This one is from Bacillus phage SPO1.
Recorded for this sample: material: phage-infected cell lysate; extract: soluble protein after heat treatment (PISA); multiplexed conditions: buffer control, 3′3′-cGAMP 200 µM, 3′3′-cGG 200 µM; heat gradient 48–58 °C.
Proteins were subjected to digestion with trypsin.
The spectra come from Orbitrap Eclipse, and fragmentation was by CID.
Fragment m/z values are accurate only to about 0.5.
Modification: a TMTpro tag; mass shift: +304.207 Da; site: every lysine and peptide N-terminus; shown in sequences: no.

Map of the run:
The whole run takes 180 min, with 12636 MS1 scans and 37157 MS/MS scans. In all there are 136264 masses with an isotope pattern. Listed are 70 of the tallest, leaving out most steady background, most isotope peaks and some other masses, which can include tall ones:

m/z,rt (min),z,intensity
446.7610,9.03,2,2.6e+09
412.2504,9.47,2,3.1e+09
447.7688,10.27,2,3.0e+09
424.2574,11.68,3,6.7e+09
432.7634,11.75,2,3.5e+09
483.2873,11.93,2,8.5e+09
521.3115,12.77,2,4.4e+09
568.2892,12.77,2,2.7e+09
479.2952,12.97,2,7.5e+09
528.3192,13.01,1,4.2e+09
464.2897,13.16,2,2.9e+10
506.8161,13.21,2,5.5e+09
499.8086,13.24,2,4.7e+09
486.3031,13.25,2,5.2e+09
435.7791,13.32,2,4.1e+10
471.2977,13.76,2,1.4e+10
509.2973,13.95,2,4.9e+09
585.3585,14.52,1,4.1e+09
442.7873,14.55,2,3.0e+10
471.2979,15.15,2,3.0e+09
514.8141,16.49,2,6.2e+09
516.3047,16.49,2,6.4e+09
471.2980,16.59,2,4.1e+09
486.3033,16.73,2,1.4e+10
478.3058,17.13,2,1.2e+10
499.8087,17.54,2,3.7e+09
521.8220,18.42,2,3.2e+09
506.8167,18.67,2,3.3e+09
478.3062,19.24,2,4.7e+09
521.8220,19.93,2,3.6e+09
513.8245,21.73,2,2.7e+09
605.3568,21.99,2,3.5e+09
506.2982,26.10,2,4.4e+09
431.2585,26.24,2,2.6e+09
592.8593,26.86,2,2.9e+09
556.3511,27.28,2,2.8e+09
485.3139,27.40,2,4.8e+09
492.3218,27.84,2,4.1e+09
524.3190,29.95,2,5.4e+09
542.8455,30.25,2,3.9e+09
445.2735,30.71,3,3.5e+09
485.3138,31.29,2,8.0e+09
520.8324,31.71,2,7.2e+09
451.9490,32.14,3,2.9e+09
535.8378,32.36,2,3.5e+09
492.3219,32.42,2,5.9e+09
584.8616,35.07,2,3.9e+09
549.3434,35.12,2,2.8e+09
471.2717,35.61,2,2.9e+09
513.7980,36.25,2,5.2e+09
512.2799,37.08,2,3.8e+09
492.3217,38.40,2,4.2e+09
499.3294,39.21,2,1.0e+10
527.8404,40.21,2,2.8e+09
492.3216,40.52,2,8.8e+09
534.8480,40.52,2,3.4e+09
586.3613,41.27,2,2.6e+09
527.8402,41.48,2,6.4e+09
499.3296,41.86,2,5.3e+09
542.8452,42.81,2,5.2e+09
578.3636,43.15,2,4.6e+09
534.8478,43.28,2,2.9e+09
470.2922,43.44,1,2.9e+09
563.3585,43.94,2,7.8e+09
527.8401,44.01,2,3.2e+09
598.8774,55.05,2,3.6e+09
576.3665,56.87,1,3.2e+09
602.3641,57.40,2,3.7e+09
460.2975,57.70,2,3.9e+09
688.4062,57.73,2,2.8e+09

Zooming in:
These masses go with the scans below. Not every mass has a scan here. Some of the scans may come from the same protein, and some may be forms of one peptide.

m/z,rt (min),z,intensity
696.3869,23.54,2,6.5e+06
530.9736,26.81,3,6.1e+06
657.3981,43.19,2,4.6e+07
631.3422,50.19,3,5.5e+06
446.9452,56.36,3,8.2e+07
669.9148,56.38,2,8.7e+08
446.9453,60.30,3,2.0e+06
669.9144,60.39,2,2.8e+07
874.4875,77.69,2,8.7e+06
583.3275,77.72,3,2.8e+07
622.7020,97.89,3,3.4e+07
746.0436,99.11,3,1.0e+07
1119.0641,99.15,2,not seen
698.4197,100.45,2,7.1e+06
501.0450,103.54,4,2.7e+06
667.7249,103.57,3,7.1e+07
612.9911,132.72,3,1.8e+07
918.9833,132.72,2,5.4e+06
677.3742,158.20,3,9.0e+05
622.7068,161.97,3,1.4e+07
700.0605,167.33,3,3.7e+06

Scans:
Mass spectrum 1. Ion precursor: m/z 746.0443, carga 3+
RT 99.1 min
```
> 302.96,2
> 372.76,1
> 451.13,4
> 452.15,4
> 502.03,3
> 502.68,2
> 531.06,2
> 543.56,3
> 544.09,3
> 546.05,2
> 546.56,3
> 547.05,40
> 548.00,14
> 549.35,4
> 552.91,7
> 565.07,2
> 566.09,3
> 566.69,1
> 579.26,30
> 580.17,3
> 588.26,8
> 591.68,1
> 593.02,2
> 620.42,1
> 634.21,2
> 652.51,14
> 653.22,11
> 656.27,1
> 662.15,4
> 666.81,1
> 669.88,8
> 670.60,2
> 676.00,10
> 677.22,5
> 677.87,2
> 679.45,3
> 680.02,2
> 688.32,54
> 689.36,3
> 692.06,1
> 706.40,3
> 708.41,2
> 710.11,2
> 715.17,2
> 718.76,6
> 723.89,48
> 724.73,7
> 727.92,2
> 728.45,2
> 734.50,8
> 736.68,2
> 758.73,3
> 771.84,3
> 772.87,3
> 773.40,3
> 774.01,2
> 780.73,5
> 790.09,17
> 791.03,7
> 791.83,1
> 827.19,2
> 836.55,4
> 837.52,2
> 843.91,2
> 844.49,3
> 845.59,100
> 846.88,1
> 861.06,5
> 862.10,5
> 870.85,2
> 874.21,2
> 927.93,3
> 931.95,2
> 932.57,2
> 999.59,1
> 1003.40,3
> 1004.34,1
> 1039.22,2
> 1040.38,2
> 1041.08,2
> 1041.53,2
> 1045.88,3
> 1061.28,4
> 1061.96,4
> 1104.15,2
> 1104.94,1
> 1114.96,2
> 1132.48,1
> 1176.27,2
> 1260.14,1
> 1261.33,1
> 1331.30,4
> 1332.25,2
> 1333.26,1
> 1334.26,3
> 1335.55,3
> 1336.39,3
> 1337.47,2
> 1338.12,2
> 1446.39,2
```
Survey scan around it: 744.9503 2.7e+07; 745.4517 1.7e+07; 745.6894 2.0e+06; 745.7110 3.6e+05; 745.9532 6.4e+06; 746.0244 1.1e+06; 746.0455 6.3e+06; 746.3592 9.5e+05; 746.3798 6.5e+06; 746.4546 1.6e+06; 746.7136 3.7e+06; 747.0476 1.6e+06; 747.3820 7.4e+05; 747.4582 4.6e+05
Candidate sequences:
1. LQSLQETAEAANEPM(ox)QR [firm]
Annotation:
ion	m/z
y15++ or b13++	845.59
b10++	688.32
b11++	723.89
y4	547.05
b8-H2O++	579.26
y6	790.09
b9++	652.51
y4 M+1	548.00
y5	676.00
b8++	588.26
y6 M+1	791.03
y7	861.06
b12++	780.73
y9	1061.28
b6	1003.40
y9++	531.06
b2	546.05
b6 M+1	1004.34

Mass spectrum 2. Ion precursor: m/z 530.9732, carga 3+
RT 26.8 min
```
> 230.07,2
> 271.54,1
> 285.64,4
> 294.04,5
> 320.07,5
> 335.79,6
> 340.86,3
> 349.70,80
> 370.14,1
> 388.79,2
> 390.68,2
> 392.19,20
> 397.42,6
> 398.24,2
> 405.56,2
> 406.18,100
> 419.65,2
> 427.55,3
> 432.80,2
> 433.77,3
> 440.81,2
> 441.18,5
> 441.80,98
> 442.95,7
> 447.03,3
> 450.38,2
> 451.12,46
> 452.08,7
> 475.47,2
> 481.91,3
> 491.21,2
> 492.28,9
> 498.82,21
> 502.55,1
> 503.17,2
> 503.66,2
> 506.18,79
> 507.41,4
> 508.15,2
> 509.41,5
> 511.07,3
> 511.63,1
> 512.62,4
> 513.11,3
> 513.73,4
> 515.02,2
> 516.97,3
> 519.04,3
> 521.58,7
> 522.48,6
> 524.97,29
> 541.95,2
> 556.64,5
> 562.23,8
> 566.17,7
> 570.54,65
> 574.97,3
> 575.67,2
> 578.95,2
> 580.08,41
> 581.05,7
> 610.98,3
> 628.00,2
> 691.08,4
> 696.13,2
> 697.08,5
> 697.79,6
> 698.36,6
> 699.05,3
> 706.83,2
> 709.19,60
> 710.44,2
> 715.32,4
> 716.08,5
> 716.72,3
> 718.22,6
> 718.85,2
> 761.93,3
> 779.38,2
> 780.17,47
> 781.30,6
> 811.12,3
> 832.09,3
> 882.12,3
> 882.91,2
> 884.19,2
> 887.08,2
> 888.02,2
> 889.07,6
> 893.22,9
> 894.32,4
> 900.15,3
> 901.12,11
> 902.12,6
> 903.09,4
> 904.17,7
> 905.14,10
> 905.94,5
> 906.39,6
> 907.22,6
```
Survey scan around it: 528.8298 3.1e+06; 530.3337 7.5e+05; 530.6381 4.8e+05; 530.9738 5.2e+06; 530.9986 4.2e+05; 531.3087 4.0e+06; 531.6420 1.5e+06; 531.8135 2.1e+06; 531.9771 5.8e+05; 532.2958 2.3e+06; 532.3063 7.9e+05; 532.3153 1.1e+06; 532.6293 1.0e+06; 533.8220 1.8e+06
Candidate sequences:
1. HQQLAEEK [firm]
Annotation:
ion	m/z
b4++	406.18
b5++	441.80
b3++	349.70
b6++	506.18
b7++	570.54
y3	709.19
y4	780.17
y1	451.12
y2	580.08
p-H2O+++	524.97
y5	893.22
y2 M+1	581.05
y1 M+1	452.08
y4 M+1	781.30
y5 M+1	894.32

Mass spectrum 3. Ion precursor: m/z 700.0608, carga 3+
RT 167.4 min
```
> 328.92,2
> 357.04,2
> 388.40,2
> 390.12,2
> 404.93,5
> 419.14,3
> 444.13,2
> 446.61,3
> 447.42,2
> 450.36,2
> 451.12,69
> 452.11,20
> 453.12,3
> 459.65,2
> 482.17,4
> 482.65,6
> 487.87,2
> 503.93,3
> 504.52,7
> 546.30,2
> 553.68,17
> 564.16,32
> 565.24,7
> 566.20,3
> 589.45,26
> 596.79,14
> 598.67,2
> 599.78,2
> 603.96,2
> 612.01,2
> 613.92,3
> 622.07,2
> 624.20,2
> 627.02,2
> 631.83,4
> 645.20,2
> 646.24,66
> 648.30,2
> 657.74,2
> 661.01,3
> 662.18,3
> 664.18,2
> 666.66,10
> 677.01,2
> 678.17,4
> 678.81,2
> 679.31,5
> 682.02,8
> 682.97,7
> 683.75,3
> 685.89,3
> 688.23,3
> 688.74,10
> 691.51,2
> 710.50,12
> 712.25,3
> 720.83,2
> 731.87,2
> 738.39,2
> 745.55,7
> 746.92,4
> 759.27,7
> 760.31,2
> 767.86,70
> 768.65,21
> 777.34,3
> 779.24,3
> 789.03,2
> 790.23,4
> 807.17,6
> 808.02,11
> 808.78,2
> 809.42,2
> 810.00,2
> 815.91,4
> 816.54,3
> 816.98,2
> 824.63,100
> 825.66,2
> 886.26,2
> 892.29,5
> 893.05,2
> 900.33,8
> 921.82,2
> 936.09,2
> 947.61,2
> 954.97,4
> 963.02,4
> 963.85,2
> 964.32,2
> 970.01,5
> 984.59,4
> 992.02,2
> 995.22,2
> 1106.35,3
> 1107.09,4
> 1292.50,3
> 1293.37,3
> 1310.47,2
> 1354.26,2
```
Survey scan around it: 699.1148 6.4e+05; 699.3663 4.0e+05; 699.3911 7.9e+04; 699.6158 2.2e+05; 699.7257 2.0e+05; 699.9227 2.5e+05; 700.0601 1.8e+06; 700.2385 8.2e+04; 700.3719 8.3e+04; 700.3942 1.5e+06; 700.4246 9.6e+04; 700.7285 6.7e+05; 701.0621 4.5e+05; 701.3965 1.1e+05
Candidate sequences:
1. DLVM(ox)IANDVNEIK [good]
Annotation:
ion	m/z
b12++	824.63
b11++	767.86
y1	451.12
b9++	646.24
y2	564.16
y1 M+1	452.11
b8++	596.79
y2 M+1	565.24
y4	807.17
b5	892.29
b4	779.24

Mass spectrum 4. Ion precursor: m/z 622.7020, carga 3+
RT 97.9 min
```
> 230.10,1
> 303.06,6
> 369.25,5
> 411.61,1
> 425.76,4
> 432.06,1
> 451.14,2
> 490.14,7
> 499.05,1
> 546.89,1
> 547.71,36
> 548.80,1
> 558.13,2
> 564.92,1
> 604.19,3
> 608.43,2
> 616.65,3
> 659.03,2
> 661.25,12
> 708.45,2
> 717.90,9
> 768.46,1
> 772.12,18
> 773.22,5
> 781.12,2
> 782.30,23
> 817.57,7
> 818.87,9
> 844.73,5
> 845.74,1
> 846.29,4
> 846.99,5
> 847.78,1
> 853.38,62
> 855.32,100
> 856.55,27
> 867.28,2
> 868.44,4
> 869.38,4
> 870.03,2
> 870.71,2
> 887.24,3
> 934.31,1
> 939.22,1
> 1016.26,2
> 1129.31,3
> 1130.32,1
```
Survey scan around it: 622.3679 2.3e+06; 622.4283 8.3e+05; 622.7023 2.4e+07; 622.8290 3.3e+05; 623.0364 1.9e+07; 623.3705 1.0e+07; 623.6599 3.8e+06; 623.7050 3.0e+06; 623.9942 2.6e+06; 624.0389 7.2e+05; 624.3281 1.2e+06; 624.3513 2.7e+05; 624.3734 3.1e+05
Candidate sequences:
1. KIEDLNIEAGR [firm]
Annotation:
ion	m/z
b4++	547.71
b8++	782.30
y7	772.12
b6++	661.25
b7++	717.90
b3++	490.14
y3	303.06
b1++	369.25
y7 M+1	773.22
b10++	846.29
b2++	425.76
y8	887.24
p-H2O+++	616.65
y10	1129.31
b5++	604.19
y9	1016.26
y10 M+1	1130.32

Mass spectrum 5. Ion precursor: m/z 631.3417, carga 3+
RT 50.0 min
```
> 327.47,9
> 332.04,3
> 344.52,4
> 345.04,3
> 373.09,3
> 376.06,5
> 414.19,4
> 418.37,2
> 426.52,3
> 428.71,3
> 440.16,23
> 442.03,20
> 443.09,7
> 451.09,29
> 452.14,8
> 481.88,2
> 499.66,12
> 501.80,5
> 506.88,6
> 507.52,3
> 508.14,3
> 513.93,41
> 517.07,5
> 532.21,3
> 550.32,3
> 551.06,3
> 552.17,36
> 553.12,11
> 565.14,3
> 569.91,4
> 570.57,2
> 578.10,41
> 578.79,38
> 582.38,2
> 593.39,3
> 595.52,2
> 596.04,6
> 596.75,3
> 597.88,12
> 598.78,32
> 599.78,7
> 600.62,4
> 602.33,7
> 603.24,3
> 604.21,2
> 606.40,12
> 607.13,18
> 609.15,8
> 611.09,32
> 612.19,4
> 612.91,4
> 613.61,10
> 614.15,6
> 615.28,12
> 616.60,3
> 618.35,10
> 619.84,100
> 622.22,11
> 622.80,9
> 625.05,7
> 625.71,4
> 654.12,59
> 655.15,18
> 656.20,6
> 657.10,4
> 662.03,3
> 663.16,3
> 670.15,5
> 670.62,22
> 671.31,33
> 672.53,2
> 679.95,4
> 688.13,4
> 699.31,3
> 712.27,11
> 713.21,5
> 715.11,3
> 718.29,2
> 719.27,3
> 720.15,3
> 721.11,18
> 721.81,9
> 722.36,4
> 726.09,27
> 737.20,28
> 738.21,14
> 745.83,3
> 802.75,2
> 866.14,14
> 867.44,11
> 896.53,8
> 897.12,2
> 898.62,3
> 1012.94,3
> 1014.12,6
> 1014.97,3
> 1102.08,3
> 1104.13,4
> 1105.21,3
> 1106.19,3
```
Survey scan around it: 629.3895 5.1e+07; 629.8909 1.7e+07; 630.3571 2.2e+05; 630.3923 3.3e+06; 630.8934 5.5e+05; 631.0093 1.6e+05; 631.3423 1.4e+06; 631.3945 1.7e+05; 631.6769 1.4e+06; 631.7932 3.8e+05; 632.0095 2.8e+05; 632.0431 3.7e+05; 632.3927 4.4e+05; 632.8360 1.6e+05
Candidate sequences:
1. HPDPQFEGQTK [firm]
Annotation:
ion	m/z
y8++	619.84
b3	654.12
b6++	513.93
b7++	578.10
y2	552.17
b9++	671.31
y1	451.09
y4	737.20
y10++	726.09
b5++	440.16
b1	442.03
b3 M+1	655.15
b8++	607.13
b10++	721.11
y4 M+1	738.21
b10-H2O++	712.27
y2 M+1	553.12
b3++	327.47
y1 M+1	452.14
b1 M+1	443.09
y4-H2O	719.27

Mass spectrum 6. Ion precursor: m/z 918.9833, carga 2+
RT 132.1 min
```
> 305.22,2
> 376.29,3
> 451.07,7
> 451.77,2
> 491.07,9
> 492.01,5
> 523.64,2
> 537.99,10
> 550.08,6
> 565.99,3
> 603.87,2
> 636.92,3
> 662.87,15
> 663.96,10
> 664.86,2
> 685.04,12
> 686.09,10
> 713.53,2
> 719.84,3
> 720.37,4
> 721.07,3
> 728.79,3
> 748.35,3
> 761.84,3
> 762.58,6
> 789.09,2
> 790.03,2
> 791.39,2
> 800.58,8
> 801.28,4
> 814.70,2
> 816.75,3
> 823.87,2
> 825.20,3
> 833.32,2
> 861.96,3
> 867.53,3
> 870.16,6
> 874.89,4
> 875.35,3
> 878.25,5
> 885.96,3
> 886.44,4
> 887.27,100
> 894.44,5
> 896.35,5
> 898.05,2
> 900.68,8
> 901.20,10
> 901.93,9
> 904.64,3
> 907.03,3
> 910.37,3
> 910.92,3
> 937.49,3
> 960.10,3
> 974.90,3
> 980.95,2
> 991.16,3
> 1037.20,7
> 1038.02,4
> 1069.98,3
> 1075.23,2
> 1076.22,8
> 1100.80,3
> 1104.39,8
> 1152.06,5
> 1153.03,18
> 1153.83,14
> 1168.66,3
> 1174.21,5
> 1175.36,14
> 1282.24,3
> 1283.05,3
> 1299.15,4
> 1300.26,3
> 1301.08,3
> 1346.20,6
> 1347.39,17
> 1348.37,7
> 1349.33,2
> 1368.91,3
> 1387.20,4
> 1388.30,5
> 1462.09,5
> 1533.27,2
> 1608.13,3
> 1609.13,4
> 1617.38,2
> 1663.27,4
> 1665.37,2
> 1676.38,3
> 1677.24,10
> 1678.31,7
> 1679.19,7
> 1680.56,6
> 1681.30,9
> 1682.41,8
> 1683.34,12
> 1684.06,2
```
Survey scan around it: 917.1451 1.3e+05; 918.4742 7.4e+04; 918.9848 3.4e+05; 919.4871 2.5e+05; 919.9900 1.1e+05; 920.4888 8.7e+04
Candidate sequences:
1. ADGDVFQDFSK [firm]
Annotation:
ion	m/z
b4	662.87
y3	685.04
y2 or y6++	537.99
b2	491.07
y1	451.07
b7	1037.20
b7 M+1	1038.02
b9-NH3	1282.24
y6	1075.23

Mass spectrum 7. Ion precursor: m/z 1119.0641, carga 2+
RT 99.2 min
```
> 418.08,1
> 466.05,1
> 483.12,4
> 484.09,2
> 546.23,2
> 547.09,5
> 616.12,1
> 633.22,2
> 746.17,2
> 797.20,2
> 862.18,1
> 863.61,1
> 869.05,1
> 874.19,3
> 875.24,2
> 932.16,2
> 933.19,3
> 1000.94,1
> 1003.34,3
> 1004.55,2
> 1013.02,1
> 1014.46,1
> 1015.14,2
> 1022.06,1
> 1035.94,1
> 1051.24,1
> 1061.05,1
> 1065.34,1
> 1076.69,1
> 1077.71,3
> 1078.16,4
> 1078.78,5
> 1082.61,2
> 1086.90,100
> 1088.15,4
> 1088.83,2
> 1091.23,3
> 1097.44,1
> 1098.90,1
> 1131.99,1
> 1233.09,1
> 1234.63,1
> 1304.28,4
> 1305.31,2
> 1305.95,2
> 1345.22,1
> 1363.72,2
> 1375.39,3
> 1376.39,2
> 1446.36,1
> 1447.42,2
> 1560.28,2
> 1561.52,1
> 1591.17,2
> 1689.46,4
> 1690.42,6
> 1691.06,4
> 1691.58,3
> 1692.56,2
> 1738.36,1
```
Candidate sequences:
1. LQSLQETAEAANEPM(ox)QR via the M+1 peak [fair]
2. LQSLQETAEAAN(deam)EPM(ox)QR [speculative]
Deamidation and a 13C precursor both add about 1 Da.
Annotation for the leading candidate:
ion	m/z
y15	1690.42
y4	547.09
b13	1689.46
b9	1304.28
b10	1375.39
b5	874.19
b6	1003.34
b2	546.23
y8	932.16
b3	633.22
b10 M+1	1376.39
b5 M+1	875.24
b9 M+1	1305.31

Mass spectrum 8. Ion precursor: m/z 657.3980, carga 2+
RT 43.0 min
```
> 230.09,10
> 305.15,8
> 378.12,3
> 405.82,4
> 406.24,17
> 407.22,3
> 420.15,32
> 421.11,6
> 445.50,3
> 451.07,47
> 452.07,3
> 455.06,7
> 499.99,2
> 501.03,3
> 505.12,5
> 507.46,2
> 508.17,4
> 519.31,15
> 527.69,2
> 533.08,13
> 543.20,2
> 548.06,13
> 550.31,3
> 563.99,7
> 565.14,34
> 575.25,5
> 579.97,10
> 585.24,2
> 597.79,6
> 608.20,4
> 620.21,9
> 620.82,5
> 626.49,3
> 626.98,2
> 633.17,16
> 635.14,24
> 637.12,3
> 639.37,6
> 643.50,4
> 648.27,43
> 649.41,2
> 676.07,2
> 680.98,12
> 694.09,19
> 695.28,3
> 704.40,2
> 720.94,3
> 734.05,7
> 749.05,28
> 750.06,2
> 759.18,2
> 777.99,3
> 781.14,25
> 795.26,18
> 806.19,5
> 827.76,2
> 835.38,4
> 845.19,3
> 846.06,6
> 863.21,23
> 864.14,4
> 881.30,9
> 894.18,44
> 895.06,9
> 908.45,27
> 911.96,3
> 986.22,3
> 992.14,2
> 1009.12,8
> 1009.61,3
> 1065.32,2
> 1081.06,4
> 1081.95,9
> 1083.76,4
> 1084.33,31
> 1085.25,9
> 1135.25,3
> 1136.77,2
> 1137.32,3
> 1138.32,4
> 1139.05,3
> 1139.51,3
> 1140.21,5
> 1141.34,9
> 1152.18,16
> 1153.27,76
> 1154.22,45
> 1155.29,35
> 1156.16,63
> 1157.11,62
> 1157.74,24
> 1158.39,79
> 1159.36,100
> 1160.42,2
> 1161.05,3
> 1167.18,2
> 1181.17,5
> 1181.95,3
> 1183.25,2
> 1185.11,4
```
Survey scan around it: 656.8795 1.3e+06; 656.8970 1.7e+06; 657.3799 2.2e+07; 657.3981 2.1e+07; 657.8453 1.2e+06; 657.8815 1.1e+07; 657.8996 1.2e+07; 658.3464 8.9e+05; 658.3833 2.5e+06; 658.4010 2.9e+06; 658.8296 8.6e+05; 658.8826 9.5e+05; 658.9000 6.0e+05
Candidate sequences: not identified

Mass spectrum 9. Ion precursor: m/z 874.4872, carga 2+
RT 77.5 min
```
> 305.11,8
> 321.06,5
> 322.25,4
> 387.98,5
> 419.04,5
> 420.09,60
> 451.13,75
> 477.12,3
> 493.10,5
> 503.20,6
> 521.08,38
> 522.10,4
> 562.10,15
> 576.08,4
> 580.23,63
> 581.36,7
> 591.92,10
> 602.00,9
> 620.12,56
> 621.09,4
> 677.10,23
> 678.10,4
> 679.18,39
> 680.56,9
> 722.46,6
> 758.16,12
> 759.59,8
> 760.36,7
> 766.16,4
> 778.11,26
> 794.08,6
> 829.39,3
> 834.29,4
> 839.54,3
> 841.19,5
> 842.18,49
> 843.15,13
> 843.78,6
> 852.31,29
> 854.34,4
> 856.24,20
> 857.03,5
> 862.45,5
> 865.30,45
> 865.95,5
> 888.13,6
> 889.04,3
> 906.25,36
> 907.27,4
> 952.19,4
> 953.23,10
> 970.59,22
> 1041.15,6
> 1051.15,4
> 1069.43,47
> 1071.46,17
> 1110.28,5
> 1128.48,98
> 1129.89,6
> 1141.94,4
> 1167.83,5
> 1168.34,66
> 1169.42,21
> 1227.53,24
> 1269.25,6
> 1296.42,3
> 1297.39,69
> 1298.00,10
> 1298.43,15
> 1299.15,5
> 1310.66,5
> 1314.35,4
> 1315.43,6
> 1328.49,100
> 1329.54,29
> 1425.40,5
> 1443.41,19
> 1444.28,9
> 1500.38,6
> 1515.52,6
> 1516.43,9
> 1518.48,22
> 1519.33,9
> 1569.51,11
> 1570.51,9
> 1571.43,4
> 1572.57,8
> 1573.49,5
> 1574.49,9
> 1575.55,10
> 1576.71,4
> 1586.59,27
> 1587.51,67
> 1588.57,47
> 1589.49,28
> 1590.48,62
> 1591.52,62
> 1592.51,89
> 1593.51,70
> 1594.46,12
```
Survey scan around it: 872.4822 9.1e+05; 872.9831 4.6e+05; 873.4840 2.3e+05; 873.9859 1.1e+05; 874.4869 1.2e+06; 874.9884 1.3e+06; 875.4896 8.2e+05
Candidate sequences:
1. DTVGTQYVEK [firm]
Annotation:
ion	m/z
y9	1328.49
y7	1128.48
y1	451.13
b9	1297.39
b8	1168.34
y2	580.23
b1	420.09
b3	620.12
y4	842.18
b7	1069.43
p-H2O++	865.30
y3	679.18
b2	521.08
b6	906.25
y9 M+1	1329.54
b5	778.11
y8	1227.53
b4	677.10
b8 M+1	1169.42
y6	1071.46
y2-H2O	562.10
y4 M+1	843.15
y5-NH3	953.23
b3-H2O	602.00
y2 M+1	581.36
b2-H2O	503.20
a2	493.10
b4 M+1	678.10
b3 M+1	621.09
b2 M+1	522.10
b6 M+1	907.27

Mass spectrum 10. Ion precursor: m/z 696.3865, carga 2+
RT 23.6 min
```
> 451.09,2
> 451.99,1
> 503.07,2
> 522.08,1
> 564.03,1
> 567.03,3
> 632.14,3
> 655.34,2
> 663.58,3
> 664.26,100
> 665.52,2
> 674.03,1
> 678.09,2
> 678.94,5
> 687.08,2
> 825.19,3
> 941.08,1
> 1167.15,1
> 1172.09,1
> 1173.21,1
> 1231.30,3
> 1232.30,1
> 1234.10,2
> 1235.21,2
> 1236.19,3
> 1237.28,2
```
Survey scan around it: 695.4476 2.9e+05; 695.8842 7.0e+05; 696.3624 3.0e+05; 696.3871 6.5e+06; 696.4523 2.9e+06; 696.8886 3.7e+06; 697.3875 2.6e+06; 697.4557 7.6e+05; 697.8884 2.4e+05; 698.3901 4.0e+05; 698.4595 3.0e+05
Candidate sequences:
1. M(ox)DTTTAK [tentative]
Annotation:
ion	m/z
y5	825.19
b2	567.03
y1	451.09

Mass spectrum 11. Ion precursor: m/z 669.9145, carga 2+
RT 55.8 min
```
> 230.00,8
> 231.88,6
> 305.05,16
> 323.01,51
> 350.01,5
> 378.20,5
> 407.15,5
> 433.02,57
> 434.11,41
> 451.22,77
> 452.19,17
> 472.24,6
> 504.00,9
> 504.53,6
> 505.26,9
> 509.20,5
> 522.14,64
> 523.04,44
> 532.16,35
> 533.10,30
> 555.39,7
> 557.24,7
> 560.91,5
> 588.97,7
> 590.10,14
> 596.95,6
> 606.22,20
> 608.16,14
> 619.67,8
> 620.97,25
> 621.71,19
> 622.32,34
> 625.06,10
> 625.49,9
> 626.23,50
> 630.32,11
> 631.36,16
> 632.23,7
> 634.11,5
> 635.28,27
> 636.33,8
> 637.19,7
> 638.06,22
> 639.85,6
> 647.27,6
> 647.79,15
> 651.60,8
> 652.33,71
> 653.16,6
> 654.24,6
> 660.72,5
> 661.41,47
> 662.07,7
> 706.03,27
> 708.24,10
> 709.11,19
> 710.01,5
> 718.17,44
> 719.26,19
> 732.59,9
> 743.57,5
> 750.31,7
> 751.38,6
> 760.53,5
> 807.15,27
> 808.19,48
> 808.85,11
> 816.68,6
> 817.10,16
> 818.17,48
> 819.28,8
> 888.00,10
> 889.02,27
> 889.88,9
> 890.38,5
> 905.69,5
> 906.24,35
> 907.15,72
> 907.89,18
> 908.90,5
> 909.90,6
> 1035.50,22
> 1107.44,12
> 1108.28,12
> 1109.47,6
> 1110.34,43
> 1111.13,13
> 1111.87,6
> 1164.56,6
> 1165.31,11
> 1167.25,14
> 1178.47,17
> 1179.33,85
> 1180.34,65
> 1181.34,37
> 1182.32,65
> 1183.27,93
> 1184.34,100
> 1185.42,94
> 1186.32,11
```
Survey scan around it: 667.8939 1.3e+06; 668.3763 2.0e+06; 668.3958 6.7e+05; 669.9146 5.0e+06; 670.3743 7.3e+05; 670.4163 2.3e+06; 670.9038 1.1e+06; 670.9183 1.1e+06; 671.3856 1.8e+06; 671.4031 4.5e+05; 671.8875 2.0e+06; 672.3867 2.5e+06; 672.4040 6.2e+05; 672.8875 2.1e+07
Candidate sequences:
1. QVGEVAK [firm]
Annotation:
ion	m/z
y1	451.22
y2	522.14
b1	433.02
b4	718.17
y6	906.24
b2	532.16
b4 M+1	719.26
y1 M+1	452.19
y4	750.31
p-H2O++	660.72

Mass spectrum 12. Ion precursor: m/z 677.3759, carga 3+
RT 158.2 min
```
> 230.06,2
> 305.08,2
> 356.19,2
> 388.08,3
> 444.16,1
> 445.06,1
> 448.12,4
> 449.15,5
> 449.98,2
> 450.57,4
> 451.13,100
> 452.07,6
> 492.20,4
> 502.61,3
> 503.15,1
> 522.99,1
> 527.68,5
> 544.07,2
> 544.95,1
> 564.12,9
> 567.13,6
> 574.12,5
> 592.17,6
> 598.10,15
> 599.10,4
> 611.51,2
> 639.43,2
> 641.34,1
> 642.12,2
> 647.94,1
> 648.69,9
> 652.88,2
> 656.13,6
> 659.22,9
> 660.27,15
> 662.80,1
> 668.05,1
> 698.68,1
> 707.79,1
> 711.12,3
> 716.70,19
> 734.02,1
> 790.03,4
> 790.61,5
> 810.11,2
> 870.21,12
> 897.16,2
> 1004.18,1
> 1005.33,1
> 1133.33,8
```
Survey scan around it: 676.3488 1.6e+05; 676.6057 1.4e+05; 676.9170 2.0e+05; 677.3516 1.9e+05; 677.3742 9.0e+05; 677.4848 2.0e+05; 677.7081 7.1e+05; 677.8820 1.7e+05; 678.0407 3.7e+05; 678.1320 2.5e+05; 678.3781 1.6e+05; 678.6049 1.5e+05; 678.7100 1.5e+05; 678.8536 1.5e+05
Candidate sequences:
1. QELTEVEWLM(ox)K [good]
Annotation:
ion	m/z
y1	451.13
b9++	716.70
y2	598.10
b8++	660.27
b7	1133.33
y1 M+1	452.07
b7++	567.13
y4++	449.15
y2 M+1	599.10
y3	711.12
b6++	502.61
b2-H2O	544.07
b2-H2O M+1	544.95

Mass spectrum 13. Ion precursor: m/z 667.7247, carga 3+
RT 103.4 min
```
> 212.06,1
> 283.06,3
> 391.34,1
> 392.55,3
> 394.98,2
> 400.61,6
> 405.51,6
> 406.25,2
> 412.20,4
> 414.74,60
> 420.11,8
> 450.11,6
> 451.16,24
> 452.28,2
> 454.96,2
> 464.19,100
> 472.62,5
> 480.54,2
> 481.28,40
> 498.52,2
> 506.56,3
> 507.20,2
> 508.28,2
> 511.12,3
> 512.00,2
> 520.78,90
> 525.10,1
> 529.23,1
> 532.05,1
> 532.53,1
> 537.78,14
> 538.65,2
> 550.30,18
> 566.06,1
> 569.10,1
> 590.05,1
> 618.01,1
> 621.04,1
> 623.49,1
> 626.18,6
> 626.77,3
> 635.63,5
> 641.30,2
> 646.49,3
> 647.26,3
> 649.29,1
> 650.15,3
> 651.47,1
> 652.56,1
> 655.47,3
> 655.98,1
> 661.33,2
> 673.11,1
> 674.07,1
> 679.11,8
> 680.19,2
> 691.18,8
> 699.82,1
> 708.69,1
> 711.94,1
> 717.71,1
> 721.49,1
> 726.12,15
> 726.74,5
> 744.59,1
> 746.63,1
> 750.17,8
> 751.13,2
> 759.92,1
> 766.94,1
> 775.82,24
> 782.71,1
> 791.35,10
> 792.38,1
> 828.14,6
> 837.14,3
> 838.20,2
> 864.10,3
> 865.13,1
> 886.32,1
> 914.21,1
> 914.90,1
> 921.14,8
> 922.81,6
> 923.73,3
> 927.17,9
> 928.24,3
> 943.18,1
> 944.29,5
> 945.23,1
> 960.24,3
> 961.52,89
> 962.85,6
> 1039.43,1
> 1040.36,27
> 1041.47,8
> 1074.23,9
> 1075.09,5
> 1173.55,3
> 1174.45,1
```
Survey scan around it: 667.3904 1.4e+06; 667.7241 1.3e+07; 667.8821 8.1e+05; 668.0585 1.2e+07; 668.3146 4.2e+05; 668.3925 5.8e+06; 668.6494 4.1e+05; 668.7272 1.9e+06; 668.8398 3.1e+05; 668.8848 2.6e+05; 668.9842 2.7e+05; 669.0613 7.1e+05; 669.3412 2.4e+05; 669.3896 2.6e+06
Candidate sequences:
1. DIGTHVLPNAEVK [firm]
Annotation:
ion	m/z
b6++	464.19
b7++	520.78
y6	961.52
b5++	414.74
y6++	481.28
b7	1040.36
b12++	775.82
y1	451.16
y2	550.30
b11++	726.12
y7++	537.78
y12++	791.35
b6	927.17
y7	1074.23
y4	750.17
b1	420.11
b4	691.18
y3	679.11
b7 M+1	1041.47
b5	828.14
b9++	626.18
y7 M+1	1075.09
y5	864.10
y8	1173.55
b6 M+1	928.24
y3 M+1	680.19
y1 M+1	452.28
y4 M+1	751.13
y8 M+1	1174.45
y5 M+1	865.13

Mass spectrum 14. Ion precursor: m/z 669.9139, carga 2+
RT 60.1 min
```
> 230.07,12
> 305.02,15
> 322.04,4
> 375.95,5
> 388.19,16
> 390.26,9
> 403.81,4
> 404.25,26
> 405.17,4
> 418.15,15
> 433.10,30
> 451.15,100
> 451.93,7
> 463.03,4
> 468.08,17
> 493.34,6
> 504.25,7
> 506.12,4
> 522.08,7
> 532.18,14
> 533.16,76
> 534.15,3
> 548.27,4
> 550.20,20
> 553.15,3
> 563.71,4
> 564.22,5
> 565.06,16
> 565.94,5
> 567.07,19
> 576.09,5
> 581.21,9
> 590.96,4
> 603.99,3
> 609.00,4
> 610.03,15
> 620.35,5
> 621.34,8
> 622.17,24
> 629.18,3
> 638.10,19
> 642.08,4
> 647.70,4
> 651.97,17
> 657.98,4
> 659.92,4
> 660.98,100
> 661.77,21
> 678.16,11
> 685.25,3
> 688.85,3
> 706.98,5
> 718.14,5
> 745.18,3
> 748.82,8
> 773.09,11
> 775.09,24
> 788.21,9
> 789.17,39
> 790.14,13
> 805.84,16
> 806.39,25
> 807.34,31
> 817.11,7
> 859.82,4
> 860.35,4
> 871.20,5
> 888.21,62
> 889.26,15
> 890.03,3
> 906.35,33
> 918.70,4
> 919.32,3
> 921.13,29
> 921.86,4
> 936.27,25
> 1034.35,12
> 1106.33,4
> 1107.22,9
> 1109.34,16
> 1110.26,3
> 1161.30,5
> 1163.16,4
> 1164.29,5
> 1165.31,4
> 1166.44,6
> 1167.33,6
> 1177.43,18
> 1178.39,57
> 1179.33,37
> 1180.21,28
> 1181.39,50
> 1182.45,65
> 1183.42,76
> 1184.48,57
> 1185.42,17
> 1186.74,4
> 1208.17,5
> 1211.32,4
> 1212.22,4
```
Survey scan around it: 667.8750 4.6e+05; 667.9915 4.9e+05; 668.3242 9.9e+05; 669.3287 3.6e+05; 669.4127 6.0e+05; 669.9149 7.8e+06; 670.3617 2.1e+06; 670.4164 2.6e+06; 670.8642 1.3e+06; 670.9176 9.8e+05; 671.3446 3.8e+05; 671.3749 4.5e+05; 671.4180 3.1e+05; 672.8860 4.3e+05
Same precursor as scan 11, but 4 min later. The peaks in common include scan 11's b1, b2, y1, y2 and y6.
Candidate sequences:
1. QVGEVAK [good]
Annotation:
ion	m/z
y1	451.15
p-H2O++	660.98
y6	906.35
y5	807.34
b1	433.10
y5++	404.25
b2	532.18
y3	621.34
y2	522.08
a6	860.35

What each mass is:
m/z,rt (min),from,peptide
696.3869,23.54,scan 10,M(ox)DTTTAK (uncertain)
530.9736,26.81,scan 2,HQQLAEEK
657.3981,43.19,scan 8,unknown
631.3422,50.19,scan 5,HPDPQFEGQTK
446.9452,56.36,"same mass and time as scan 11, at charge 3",QVGEVAK
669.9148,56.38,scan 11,QVGEVAK
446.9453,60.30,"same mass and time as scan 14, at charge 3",QVGEVAK
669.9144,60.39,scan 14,QVGEVAK
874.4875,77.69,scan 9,DTVGTQYVEK
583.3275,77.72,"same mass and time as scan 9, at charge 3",DTVGTQYVEK
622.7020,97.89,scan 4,KIEDLNIEAGR
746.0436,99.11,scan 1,LQSLQETAEAANEPM(ox)QR
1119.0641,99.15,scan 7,LQSLQETAEAANEPM(ox)QR via the M+1 peak (uncertain)
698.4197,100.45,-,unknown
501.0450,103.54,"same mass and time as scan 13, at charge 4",DIGTHVLPNAEVK
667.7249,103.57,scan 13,DIGTHVLPNAEVK
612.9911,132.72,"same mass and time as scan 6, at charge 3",ADGDVFQDFSK
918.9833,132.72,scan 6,ADGDVFQDFSK
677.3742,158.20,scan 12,QELTEVEWLM(ox)K
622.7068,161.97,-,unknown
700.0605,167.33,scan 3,DLVM(ox)IANDVNEIK